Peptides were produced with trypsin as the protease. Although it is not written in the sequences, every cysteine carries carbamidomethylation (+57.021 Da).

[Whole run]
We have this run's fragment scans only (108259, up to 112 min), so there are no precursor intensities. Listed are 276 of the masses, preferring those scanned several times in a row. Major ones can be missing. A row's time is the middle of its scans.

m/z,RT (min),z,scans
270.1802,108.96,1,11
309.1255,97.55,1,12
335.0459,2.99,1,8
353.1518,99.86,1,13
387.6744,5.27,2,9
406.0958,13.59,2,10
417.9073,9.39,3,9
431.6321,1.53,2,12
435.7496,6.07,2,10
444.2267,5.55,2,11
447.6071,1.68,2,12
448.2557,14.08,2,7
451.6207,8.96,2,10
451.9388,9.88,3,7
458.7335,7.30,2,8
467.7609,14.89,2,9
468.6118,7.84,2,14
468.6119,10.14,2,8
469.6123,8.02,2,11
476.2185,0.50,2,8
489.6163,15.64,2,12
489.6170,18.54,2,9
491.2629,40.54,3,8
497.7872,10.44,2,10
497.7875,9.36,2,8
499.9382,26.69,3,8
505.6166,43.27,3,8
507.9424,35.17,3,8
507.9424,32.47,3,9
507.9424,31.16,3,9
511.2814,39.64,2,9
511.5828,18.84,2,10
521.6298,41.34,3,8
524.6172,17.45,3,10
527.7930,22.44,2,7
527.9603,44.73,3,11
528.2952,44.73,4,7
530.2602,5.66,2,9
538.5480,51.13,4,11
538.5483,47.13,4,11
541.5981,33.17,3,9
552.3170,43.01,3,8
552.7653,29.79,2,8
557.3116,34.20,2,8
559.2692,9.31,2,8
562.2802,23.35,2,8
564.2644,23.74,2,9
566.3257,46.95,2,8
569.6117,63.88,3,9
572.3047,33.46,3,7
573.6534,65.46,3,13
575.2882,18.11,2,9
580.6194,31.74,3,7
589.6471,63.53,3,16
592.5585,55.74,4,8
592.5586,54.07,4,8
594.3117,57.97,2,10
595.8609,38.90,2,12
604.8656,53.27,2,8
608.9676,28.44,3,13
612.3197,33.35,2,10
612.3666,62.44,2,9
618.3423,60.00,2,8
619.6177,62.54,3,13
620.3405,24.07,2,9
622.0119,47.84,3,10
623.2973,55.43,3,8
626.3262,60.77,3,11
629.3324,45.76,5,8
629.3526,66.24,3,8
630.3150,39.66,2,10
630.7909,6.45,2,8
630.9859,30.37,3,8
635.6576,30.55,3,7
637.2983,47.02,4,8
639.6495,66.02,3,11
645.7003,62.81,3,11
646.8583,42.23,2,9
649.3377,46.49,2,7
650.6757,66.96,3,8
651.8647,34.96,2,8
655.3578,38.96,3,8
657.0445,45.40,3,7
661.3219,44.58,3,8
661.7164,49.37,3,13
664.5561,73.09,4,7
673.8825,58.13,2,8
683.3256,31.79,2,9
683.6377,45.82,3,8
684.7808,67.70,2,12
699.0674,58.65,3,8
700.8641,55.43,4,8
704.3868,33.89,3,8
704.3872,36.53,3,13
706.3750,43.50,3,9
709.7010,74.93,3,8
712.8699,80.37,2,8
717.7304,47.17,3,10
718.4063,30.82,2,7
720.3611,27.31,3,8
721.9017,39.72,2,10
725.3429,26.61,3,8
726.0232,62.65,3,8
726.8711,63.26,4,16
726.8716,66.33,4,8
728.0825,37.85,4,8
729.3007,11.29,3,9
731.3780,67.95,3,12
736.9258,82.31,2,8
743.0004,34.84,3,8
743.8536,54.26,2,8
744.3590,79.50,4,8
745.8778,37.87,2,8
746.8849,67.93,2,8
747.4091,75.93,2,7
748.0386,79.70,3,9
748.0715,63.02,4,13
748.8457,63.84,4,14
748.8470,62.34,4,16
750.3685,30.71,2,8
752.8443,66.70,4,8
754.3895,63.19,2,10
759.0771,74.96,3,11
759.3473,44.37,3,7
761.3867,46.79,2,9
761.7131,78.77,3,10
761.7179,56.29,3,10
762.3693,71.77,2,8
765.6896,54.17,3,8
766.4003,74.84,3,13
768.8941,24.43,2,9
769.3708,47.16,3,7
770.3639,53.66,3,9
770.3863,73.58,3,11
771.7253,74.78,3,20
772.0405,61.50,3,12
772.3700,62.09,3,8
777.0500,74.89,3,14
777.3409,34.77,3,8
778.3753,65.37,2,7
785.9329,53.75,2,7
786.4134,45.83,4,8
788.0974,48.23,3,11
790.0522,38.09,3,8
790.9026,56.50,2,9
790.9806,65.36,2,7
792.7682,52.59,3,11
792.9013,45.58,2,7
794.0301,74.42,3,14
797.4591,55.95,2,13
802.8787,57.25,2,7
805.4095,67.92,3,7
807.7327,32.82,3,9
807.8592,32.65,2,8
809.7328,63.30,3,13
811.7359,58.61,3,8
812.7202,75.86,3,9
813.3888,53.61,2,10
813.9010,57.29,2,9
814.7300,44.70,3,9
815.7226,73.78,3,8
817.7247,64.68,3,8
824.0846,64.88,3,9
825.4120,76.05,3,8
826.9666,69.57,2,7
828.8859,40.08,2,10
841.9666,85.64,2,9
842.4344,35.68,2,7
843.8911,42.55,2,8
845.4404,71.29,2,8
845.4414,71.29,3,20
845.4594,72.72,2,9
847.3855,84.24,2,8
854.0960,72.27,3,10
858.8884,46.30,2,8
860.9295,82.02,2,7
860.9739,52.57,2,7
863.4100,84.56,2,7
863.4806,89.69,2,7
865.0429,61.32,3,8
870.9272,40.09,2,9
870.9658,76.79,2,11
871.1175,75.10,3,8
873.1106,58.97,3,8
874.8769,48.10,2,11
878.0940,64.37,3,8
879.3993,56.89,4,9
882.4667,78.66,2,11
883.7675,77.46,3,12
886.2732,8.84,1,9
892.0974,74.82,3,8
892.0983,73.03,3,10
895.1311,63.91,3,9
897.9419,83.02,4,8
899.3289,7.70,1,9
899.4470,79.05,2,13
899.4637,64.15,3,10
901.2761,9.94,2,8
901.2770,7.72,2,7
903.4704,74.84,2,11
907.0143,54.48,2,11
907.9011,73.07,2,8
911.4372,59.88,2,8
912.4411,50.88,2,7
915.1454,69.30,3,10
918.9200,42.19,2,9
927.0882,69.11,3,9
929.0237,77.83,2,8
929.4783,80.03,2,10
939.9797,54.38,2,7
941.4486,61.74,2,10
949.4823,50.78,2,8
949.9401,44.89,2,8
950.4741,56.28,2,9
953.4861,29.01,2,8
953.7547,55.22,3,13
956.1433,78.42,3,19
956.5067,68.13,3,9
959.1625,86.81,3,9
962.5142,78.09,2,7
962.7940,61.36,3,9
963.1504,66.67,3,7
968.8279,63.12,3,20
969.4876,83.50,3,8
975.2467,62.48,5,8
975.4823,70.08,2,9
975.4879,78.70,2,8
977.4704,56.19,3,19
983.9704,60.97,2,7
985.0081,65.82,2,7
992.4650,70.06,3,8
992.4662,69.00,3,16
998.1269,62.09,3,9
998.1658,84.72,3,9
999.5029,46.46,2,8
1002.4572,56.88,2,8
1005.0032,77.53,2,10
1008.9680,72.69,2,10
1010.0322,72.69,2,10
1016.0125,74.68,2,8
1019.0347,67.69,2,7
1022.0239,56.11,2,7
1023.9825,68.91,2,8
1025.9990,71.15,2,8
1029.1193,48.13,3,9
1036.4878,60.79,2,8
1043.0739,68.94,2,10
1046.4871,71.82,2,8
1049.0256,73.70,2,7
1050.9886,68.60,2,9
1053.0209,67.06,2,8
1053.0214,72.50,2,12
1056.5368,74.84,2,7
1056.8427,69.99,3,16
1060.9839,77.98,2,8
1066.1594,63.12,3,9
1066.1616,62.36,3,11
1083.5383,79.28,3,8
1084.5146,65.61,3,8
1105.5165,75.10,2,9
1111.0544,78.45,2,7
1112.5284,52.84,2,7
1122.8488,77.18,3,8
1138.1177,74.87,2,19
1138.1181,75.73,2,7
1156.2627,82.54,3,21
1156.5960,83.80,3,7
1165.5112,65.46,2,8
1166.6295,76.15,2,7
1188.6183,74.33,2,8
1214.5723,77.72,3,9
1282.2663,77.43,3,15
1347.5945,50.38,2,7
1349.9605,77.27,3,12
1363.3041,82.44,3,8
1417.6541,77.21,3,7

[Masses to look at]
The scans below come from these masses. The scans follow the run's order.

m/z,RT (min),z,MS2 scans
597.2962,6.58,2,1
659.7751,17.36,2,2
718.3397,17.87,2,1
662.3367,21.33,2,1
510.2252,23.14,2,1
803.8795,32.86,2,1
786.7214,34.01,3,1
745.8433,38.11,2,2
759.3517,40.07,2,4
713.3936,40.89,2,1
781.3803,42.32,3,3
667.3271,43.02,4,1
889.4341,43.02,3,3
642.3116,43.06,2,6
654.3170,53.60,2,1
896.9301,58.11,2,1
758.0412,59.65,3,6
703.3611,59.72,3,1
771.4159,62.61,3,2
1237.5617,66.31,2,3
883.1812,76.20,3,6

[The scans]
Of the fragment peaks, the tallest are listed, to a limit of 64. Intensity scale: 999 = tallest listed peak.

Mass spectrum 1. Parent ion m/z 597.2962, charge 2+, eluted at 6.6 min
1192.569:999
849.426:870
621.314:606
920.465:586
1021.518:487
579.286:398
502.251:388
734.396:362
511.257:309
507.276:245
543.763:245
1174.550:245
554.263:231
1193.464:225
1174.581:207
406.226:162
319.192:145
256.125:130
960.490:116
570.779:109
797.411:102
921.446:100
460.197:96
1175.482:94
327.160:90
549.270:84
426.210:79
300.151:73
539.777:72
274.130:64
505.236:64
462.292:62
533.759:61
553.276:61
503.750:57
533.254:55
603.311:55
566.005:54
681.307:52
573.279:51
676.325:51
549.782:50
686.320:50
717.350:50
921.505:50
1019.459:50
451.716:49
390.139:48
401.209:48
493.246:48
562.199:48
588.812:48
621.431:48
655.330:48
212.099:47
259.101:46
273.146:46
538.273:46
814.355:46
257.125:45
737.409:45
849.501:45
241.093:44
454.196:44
Ion assignments: {"y3": 319.192, "y4": 406.226, "y5": 507.276, "y6": 621.314, "y7": 734.396, "y8": 849.426, "y9": 920.465, "y10": 1021.518, "y10^2": 511.257, "b5": 460.197, "b6": 573.279, "y6-H2O": 603.311, "y10-H2O^2": 502.251, "y11-NH3^2": 553.276, "b3-H2O": 256.125, "b4-H2O": 327.160, "internal ADL": 300.151}
Top hit: ATTADLNTSTAK, probability 0.99

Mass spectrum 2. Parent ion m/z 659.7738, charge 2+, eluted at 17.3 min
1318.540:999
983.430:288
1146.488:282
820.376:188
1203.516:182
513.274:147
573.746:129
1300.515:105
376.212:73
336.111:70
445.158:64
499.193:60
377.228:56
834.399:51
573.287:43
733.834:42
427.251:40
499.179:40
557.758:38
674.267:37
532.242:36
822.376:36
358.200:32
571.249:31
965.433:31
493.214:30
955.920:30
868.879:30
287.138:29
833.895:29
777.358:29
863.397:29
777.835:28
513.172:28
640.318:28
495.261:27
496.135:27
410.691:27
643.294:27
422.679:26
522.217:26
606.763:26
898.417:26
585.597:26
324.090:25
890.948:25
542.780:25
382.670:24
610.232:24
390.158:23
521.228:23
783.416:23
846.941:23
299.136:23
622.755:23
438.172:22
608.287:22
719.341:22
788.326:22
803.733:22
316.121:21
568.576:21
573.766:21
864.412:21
Ion assignments: {"y4": 376.212, "y5": 513.274, "y7": 820.376, "y7^2": 410.691, "y8": 983.430, "y9": 1146.488, "y9^2": 573.746, "y10": 1203.516, "b3": 336.111, "b4": 499.179, "y4-H2O": 358.200, "y5-H2O": 495.261, "y8-H2O": 965.433, "precursor": 1318.540}
Top hit: DGYYCFHAGTK, probability 0.95

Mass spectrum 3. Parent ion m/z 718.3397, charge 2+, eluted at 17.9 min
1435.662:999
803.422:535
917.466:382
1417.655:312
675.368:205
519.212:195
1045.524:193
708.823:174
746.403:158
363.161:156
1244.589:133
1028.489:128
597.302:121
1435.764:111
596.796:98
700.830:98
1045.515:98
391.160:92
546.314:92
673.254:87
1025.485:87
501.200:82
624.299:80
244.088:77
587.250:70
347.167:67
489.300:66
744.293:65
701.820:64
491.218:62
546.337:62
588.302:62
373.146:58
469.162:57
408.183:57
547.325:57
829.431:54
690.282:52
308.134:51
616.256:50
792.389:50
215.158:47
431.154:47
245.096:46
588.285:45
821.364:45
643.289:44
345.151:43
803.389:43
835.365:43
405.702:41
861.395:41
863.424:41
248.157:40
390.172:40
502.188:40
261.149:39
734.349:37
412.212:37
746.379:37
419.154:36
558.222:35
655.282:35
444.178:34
Ion assignments: {"y2": 248.157, "y4": 489.300, "y5": 546.314, "y6": 675.368, "y7": 746.403, "y8": 803.422, "y9": 917.466, "y10": 1045.524, "y11^2": 596.796, "b3": 244.088, "b4": 391.160, "b5": 519.212, "b7": 690.282, "y10-NH3": 1028.489, "y11-NH3^2": 588.285, "b4-H2O": 373.146, "b5-H2O": 501.200, "b5-NH3": 502.188, "b7-NH3": 673.254, "b8-NH3": 744.293, "y11^2 isotope": 597.302}
Top hit: GDAFQNGAEGQITK, probability 0.99

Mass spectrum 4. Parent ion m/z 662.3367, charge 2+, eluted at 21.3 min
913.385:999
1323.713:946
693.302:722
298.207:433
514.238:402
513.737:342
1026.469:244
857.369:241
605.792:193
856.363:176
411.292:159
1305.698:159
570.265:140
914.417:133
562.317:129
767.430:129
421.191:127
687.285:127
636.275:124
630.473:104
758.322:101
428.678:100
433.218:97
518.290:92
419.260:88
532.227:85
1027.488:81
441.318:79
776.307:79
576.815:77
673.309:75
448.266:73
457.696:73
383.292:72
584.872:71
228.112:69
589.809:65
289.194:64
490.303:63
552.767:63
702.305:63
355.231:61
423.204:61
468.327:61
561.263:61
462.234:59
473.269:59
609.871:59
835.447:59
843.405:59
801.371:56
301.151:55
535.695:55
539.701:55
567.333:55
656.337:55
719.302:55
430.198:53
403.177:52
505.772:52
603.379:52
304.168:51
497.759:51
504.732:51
Ion assignments: {"y4": 421.191, "y6": 636.275, "y7": 693.302, "y8": 856.363, "y9": 913.385, "y10": 1026.469, "y10^2": 513.737, "y12^2": 605.792, "b3": 298.207, "b4": 411.292, "y5-NH3": 532.227, "y10-H2O^2": 504.732, "internal AIIG": 355.231, "y10^2 isotope": 514.238}
Top hit: IAIIGYGSQGHAH, probability 0.99

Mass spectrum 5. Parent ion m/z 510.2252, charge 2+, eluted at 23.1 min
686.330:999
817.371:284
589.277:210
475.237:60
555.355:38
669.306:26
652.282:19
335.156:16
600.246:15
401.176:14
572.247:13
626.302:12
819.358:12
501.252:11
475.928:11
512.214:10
Ion assignments: {"y4": 475.237, "y5": 589.277, "y6": 686.330, "y7": 817.371, "y5-NH3": 572.247, "y6-NH3": 669.306, "y6-NH3^2": 335.156}
Top hit: AMMPNGGWR, probability 0.99

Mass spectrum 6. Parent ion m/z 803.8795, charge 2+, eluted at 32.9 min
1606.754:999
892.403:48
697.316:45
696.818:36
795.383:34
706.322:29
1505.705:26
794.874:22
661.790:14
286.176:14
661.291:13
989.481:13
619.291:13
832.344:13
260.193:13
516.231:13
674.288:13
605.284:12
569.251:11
Ion assignments: {"y2": 260.193, "y5": 619.291, "y6": 706.322, "y7": 892.403, "y11^2": 661.291, "y12^2": 696.818, "y13": 1505.705, "b3": 286.176, "b5": 516.231, "b12^2": 674.288, "b6-H2O": 569.251, "precursor-H2O^2": 794.874, "precursor": 1606.754, "y11^2 isotope": 661.790, "y12^2 isotope": 697.316, "precursor-H2O^2 isotope": 795.383}
Top hit: TIADDAKWSEDDLK, probability 0.99

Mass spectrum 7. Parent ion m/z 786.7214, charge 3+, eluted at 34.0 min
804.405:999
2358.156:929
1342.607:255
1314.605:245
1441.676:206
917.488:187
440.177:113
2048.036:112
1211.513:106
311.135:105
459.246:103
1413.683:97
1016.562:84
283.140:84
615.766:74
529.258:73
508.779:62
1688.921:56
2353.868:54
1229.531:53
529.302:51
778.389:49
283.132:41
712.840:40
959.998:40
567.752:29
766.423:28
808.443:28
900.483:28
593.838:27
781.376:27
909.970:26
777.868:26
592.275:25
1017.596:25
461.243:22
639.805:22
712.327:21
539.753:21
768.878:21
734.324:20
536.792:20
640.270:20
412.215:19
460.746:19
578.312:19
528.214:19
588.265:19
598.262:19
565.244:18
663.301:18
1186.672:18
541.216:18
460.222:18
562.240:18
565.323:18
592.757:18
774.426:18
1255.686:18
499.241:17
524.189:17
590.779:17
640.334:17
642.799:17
Ion assignments: {"y5": 578.312, "y7": 804.405, "y8": 917.488, "y8^2": 459.246, "y9": 1016.562, "y9^2": 508.779, "y10^2": 565.323, "y11": 1186.672, "y11^2": 593.838, "y16": 1688.921, "y18^2": 959.998, "y18^3": 640.334, "y19": 2048.036, "b2": 311.135, "b3": 440.177, "b4": 541.216, "b11": 1229.531, "b12": 1342.607, "b13": 1441.676, "b14^2": 777.868, "y8-NH3": 900.483, "y12-H2O": 1255.686, "b11-H2O": 1211.513, "b12-NH3^2": 663.301, "b13-H2O^2": 712.327, "b13-NH3^2": 712.840, "b14-H2O^2": 768.878, "a2": 283.140, "a12": 1314.605, "a13": 1413.683, "precursor": 2358.156, "internal PESSK": 529.258}
Top hit: YFETEDKTASGIVLPESSKEK, probability 0.90

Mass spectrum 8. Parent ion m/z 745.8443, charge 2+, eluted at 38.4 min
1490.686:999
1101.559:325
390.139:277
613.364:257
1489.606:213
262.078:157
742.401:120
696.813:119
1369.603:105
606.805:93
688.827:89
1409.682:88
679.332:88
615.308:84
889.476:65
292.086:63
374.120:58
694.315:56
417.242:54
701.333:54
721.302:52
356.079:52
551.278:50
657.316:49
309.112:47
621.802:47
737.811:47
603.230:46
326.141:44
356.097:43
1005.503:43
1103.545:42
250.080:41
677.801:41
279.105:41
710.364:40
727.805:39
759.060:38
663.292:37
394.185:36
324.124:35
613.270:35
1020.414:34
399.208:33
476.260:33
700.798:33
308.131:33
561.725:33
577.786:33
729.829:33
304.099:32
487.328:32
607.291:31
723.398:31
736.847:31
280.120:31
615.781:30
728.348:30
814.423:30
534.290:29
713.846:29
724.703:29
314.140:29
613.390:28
Ion assignments: {"y3": 417.242, "y5": 613.364, "y6": 742.401, "y7": 889.476, "y9": 1101.559, "y9^2": 551.278, "y10^2": 615.308, "y11^2": 688.827, "b3": 390.139, "y10-NH3^2": 606.805, "precursor-CH4SO^2": 713.846, "precursor-H2O^2": 736.847, "precursor": 1490.686}
Top hit: NM[Oxidation]QPDFEPVIER, probability 0.99

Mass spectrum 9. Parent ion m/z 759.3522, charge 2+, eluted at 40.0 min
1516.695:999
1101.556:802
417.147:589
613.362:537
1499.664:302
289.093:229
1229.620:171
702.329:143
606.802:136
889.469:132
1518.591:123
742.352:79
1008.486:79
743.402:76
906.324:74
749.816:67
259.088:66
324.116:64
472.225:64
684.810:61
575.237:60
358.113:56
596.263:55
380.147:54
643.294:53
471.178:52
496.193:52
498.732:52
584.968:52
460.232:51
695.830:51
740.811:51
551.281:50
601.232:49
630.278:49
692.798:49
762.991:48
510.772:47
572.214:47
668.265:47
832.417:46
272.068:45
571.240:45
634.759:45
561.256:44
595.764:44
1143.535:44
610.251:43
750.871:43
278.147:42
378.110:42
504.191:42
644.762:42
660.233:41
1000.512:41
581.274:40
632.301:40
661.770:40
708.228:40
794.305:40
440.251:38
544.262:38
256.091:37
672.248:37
Ion assignments: -
Top hit: no confident match

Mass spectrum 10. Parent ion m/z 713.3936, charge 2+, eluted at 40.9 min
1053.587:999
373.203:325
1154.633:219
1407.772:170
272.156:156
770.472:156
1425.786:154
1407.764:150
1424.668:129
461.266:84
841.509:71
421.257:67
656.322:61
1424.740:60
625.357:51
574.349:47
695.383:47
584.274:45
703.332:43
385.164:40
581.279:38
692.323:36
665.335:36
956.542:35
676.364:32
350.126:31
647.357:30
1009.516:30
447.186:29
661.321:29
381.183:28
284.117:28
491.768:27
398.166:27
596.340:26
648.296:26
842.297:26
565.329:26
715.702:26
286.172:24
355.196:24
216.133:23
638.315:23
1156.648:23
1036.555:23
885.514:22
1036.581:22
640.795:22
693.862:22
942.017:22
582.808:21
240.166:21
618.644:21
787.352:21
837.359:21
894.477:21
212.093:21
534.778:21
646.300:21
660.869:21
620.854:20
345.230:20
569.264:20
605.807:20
Ion assignments: {"y4": 461.266, "y5": 574.349, "y7": 770.472, "y8": 841.509, "y8^2": 421.257, "y9": 956.542, "y10": 1053.587, "y11": 1154.633, "b3": 272.156, "b4": 373.203, "b7": 656.322, "y10-NH3": 1036.555, "y12-H2O^2": 625.357, "y13-H2O^2": 660.869, "b4-H2O": 355.196, "b7-H2O": 638.315, "precursor": 1425.786, "internal AIT": 286.172}
Top hit: SAITPDAPVITNVK, probability 0.99

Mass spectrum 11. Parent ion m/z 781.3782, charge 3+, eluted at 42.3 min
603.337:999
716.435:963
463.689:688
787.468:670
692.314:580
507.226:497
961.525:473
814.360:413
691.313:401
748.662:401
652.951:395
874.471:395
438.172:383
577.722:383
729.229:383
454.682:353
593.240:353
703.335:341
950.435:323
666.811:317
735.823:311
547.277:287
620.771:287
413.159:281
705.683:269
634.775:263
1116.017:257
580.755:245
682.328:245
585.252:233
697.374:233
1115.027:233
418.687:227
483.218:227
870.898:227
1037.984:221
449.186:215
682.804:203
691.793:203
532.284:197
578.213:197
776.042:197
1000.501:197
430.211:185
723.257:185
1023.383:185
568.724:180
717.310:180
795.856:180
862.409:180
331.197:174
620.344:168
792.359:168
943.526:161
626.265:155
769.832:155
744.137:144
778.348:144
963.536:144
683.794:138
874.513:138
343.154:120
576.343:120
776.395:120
Ion assignments: {"y6": 603.337, "y7": 716.435, "y8": 787.468, "y9": 874.513, "y10": 961.525, "y20^2": 1000.501, "y22^2": 1115.027, "b7": 792.359, "b9": 950.435, "b12^2": 634.775, "b13^2": 691.313, "b15^2": 778.348, "y10-H2O": 943.526, "b12-NH3^2": 626.265, "b13-NH3^2": 682.804, "b15-NH3^2": 769.832}
Top hit: IDNPNTHGTGCTLSSAIASNLAK, probability 0.90

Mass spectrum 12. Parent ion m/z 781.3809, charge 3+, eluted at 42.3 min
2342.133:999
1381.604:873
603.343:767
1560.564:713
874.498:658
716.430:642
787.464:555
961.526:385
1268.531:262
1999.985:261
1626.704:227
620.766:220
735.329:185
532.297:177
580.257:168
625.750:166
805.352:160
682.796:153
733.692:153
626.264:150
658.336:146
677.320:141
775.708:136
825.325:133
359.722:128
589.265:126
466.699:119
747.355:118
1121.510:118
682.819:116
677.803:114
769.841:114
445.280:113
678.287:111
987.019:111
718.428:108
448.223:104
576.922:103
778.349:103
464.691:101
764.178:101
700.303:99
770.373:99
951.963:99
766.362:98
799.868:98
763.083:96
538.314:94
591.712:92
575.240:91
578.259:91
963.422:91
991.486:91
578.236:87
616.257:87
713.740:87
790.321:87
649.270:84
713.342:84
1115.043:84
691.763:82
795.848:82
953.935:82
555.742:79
Same precursor as scan 11 and at about the same time. Recurring here: scan 11's b15^2, y6, y7, y8, y9, y10 and y22^2.
Ion assignments: {"y4": 445.280, "y6": 603.343, "y7": 716.430, "y8": 787.464, "y9": 874.498, "y10": 961.526, "y19^2": 951.963, "y20": 1999.985, "y22^2": 1115.043, "b12": 1268.531, "b13": 1381.604, "b15^2": 778.349, "b16": 1626.704, "y20-H2O^2": 991.486, "b11-H2O^2": 575.240, "b12-NH3^2": 626.264, "b13-NH3^2": 682.796, "b15-NH3^2": 769.841, "b16-NH3^2": 805.352, "precursor-NH3^3": 775.708, "precursor": 2342.133}
Top hit: IDNPNTHGTGCTLSSAIASNLAK, probability 0.90

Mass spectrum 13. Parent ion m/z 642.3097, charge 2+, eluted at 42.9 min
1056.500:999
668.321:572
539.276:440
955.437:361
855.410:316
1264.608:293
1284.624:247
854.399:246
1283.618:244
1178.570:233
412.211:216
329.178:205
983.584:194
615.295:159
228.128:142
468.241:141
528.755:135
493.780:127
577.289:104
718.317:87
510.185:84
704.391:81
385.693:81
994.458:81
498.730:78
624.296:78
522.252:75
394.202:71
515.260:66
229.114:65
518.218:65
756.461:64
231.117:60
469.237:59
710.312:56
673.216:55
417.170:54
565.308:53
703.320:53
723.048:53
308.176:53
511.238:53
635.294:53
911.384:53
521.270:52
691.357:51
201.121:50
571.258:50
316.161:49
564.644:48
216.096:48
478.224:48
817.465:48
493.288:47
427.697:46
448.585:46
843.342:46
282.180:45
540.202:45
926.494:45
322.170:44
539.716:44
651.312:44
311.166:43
Ion assignments: {"y4": 468.241, "y5": 539.276, "y6": 668.321, "y7": 854.399, "y7^2": 427.697, "y8": 955.437, "y8^2": 478.224, "y9": 1056.500, "y9^2": 528.755, "b2": 228.128, "b3": 329.178, "y5-H2O": 521.270, "y5-NH3": 522.252, "b3-H2O": 311.166, "b4-H2O": 412.211, "precursor": 1283.618, "internal TWE": 417.170, "internal TTWE": 518.218, "precursor isotope": 1284.624}
Top hit: NITTWEAFSSK, probability 0.98

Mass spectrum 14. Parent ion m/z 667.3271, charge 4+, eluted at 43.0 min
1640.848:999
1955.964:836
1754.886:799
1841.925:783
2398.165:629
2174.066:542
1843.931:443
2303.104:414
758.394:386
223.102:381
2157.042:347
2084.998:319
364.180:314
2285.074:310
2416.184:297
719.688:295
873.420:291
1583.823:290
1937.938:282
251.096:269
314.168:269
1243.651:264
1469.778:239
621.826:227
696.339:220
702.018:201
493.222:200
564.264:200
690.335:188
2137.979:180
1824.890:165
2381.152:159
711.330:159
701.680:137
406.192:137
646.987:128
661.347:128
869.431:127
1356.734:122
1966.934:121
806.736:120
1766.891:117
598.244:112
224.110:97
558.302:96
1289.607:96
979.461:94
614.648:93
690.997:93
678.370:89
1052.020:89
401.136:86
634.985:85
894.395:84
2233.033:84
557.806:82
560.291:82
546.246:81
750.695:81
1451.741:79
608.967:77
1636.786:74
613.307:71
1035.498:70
Ion assignments: {"y4": 560.291, "y5": 661.347, "y6": 758.394, "y7": 873.420, "y9^2": 557.806, "y10^2": 621.826, "y11^2": 678.370, "y12": 1469.778, "y13": 1583.823, "y14": 1640.848, "y15": 1754.886, "y16": 1841.925, "y16^3": 614.648, "y17": 1955.964, "y18^2": 1052.020, "y18^3": 701.680, "y19": 2174.066, "y20": 2303.104, "y21": 2416.184, "b3": 364.180, "b4": 493.222, "b5": 564.264, "b6": 711.330, "y15-NH3^2": 869.431, "y16-NH3": 1824.890, "y17-H2O": 1937.938, "y18-H2O": 2084.998, "y19-NH3": 2157.042, "y20-H2O": 2285.074, "y21-H2O": 2398.165, "b5-H2O": 546.246, "b8-H2O": 894.395, "a2": 223.102, "internal LEA": 314.168, "internal YLE": 406.192, "y18^3 isotope": 702.018}
Top hit: SYLEAFNSNGNNLQLKDPTCRPK, probability 0.99

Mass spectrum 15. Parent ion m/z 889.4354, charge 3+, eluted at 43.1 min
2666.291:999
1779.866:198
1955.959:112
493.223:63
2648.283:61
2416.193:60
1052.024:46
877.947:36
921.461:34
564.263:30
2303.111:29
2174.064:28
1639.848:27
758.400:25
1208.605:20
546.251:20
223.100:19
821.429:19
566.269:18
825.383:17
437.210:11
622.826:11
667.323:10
The same neutral mass as scan 14, in a different charge state and at about the same time. Shared peaks include scan 14's b4, b5, y6, y17, y18^2, y19, y20 and y21.
Ion assignments: {"y6": 758.400, "y7^2": 437.210, "y15^2": 877.947, "y16^2": 921.461, "y17": 1955.959, "y18^2": 1052.024, "y19": 2174.064, "y20": 2303.111, "y21": 2416.193, "y21^2": 1208.605, "b4": 493.223, "b5": 564.263, "b7": 825.383, "b5-H2O": 546.251, "precursor": 2666.291}
Top hit: SYLEAFNSNGNNLQLKDPTCRPK, probability 0.90

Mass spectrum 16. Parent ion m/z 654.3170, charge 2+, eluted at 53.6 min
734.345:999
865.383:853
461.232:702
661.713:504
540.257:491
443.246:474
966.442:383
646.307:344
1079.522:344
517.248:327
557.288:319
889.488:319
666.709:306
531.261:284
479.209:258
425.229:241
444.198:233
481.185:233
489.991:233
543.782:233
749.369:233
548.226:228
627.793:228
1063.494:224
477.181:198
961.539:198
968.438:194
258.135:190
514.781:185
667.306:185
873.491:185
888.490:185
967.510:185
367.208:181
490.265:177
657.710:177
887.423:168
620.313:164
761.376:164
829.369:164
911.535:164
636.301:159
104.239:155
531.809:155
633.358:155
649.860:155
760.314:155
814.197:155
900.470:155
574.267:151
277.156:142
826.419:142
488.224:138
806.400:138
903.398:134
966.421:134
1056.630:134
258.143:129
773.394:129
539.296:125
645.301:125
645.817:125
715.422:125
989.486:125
Ion assignments: {"y4": 461.232, "y6": 734.345, "y7": 865.383, "y8": 966.442, "y9": 1079.522, "y9^2": 540.257, "b4": 443.246, "y2-H2O": 258.143, "y5-NH3": 557.288, "y9-H2O^2": 531.261, "precursor-H2O^2": 645.301}
Top hit: DLLTMCLGQEK, probability 0.99

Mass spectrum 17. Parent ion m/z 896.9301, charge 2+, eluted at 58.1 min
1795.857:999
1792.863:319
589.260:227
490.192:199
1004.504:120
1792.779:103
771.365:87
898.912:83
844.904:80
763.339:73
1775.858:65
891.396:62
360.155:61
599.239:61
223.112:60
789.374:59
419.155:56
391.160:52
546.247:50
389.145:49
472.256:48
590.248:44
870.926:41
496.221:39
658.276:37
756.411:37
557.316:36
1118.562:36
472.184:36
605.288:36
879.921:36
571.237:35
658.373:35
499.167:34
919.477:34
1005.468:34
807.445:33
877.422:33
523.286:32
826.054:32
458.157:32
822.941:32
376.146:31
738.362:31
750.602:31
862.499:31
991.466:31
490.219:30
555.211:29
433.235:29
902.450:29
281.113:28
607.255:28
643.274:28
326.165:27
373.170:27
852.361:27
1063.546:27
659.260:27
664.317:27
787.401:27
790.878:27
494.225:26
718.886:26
Ion assignments: {"y7": 763.339, "y8": 891.396, "b4": 419.155, "b5": 490.192, "b6": 589.260, "b8": 789.374, "b9": 902.450, "y9-NH3^2": 494.225, "b5-H2O": 472.184, "b7-H2O": 658.276, "b8-H2O": 771.365, "a4": 391.160, "internal GEMA": 389.145}
Top hit: TGEMAVSILQDGEDISK, probability 0.90

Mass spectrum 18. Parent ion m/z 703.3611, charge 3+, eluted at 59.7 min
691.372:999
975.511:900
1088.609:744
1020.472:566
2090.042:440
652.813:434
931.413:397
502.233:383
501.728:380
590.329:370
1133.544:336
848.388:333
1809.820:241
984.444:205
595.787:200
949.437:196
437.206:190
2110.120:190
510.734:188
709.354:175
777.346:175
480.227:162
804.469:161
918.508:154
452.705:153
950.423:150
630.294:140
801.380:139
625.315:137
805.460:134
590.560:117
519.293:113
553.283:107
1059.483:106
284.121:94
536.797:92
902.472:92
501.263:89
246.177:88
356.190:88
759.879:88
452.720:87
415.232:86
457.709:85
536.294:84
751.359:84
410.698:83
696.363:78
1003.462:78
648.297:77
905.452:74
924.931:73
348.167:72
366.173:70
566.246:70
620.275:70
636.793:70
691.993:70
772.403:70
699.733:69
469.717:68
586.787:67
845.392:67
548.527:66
Ion assignments: {"y4": 519.293, "y5": 590.329, "y6": 691.372, "y7": 804.469, "y8": 918.508, "y9": 975.511, "y10": 1088.609, "b3": 366.173, "b4": 437.206, "b7": 648.297, "b8": 777.346, "b9": 848.388, "b10": 949.437, "b11": 1020.472, "b11^2": 510.734, "b12": 1133.544, "b13^2": 595.787, "b14^2": 652.813, "b15^2": 709.354, "b16^2": 759.879, "b19^2": 924.931, "y10-NH3^2": 536.294, "b3-H2O": 348.167, "b7-H2O": 630.294, "b10-H2O": 931.413, "b11-H2O^2": 501.728, "b13-H2O^2": 586.787, "b16-NH3^2": 751.359, "internal PGE": 284.121, "internal AIGN": 356.190, "b11-H2O^2 isotope": 502.233, "y10-NH3^2 isotope": 536.797}
Top hit: EVHAGPGEATAIGNITAQMLK, probability 0.99

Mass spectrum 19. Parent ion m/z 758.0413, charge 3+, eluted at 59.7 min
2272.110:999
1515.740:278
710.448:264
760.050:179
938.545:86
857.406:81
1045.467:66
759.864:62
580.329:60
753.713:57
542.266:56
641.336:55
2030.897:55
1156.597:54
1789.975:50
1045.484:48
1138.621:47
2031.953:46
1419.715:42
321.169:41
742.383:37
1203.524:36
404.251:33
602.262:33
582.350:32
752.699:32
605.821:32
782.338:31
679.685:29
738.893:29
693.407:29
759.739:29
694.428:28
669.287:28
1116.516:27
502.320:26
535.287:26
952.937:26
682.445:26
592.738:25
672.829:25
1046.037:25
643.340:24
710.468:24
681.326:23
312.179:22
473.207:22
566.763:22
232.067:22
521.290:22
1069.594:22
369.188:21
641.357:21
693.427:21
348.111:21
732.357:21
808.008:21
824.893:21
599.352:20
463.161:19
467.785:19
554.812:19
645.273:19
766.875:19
Ion assignments: {"y2": 312.179, "y4": 542.266, "y5": 641.336, "y5^2": 321.169, "y6": 742.383, "y7": 857.406, "y9": 1045.467, "y10": 1116.516, "y11": 1203.524}
Top hit: KIKLNIPMMSAGMDTVTEHR, probability 0.90

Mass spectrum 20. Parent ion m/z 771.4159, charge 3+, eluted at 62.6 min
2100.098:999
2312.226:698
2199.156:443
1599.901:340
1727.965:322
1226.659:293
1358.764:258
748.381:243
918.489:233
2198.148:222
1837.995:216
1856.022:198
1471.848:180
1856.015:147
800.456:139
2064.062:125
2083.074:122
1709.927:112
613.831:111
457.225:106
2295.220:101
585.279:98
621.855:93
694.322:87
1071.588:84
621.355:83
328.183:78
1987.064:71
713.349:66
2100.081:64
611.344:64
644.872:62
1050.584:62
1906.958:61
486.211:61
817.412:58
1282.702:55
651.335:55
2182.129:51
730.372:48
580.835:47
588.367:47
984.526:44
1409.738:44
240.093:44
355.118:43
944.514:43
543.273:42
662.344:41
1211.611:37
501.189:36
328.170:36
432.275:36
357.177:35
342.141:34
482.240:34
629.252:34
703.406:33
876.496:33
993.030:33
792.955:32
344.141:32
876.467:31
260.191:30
Ion assignments: {"y5": 651.335, "y6": 748.381, "y7": 876.496, "y12": 1358.764, "y13": 1471.848, "y14": 1599.901, "y14^2": 800.456, "y15": 1727.965, "y16": 1856.022, "y17^2": 993.030, "y18": 2100.098, "y19": 2199.156, "b3": 328.183, "b4": 457.225, "b5": 585.279, "b6": 713.349, "y6-H2O": 730.372, "y15-H2O": 1709.927, "y16-H2O": 1837.995, "y17-NH3^2": 984.526, "y18-NH3": 2083.074, "y19-NH3": 2182.129, "internal DEQQ": 501.189}
Top hit: IVDEQQQLAQGIIKPDEFIK, probability 0.99

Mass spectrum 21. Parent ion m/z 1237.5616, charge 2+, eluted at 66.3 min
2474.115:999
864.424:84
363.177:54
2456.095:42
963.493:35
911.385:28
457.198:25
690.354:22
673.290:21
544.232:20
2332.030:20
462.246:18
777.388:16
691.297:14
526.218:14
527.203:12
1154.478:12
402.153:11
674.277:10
Ion assignments: {"y3": 363.177, "y4": 462.246, "y6": 690.354, "y7": 777.388, "y8": 864.424, "y9": 963.493, "y21": 2332.030, "b5": 457.198, "b6": 544.232, "b7": 691.297, "b9": 911.385, "b11": 1154.478, "b6-H2O": 526.218, "b6-NH3": 527.203, "b7-H2O": 673.290, "b7-NH3": 674.277}
Top hit: AAANESFGYNEDEIVSSDIVGMR, probability 0.99

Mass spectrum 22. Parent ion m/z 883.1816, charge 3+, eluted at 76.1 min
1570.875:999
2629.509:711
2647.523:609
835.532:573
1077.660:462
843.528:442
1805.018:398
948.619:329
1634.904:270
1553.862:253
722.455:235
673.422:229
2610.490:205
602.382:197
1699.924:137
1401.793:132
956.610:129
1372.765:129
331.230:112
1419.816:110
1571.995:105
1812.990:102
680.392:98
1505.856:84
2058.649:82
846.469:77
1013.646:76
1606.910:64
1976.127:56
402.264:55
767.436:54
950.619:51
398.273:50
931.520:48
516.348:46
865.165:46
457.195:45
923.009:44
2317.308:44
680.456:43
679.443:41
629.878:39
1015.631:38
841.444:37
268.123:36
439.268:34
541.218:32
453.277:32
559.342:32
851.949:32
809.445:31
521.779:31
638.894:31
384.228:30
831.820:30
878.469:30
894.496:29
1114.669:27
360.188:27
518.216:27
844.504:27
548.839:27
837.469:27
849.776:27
Ion assignments: {"y3": 331.230, "y4": 402.264, "y6": 602.382, "y7": 673.422, "y9": 843.528, "y10": 956.610, "y11": 1013.646, "y12": 1114.669, "y15": 1372.765, "y17": 1570.875, "y18": 1699.924, "y19": 1812.990, "b4": 398.273, "b8": 722.455, "b9": 835.532, "b10": 948.619, "b11": 1077.660, "b15": 1419.816, "b16^2": 767.436, "b17": 1634.904, "b18^2": 846.469, "b19": 1805.018, "b20^2": 931.520, "b25": 2317.308, "y12-H2O^2": 548.839, "y17-NH3": 1553.862, "y18-H2O^2": 841.444, "b13-NH3^2": 629.878, "b15-H2O": 1401.793, "b17-NH3^2": 809.445, "b18-H2O^2": 837.469, "b19-NH3^2": 894.496, "b20-NH3^2": 923.009, "a17": 1606.910, "precursor": 2647.523}
Top hit: GVLKPGAVIIEPTSGNTGIGLASLAAIK, probability 0.99

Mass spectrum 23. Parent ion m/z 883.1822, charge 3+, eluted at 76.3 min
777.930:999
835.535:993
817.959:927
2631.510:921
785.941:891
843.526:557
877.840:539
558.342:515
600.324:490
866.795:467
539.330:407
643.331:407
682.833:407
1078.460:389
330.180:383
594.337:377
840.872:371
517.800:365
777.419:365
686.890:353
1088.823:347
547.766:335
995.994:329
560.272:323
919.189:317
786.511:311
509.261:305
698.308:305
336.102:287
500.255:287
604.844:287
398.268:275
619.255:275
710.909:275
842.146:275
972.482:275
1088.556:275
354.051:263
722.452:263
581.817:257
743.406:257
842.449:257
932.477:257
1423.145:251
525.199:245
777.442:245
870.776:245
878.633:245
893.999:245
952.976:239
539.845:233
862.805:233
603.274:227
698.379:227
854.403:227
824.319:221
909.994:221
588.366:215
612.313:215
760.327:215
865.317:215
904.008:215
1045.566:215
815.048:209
The same precursor as scan 22 and at about the same time. Recurring here: scan 22's b4, b8, b9 and y9.
Ion assignments: {"y8": 786.511, "y9": 843.526, "y15^2": 686.890, "y17^2": 785.941, "b4": 398.268, "b8": 722.452, "b9": 835.535, "b11^2": 539.330, "b17^2": 817.959, "y17-NH3^2": 777.419, "b19-H2O^2": 893.999}
Top hit: GVLKPGAVIIEPTSGNTGIGLASLAAIK, probability 0.90

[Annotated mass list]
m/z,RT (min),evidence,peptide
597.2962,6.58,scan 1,ATTADLNTSTAK
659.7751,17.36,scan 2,DGYYCFHAGTK
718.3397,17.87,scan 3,GDAFQNGAEGQITK
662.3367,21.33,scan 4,IAIIGYGSQGHAH
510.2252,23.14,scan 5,AMMPNGGWR
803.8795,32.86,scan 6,TIADDAKWSEDDLK
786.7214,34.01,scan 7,YFETEDKTASGIVLPESSKEK
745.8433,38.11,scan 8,NM[Oxidation]QPDFEPVIER
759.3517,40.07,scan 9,unknown
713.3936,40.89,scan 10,SAITPDAPVITNVK
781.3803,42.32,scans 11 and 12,IDNPNTHGTGCTLSSAIASNLAK
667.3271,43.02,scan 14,SYLEAFNSNGNNLQLKDPTCRPK
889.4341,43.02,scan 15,SYLEAFNSNGNNLQLKDPTCRPK
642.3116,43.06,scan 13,NITTWEAFSSK
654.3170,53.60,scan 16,DLLTMCLGQEK
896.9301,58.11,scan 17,TGEMAVSILQDGEDISK
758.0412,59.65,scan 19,KIKLNIPMMSAGMDTVTEHR
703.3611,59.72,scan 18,EVHAGPGEATAIGNITAQMLK
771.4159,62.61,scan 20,IVDEQQQLAQGIIKPDEFIK
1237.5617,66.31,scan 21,AAANESFGYNEDEIVSSDIVGMR
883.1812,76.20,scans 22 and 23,GVLKPGAVIIEPTSGNTGIGLASLAAIK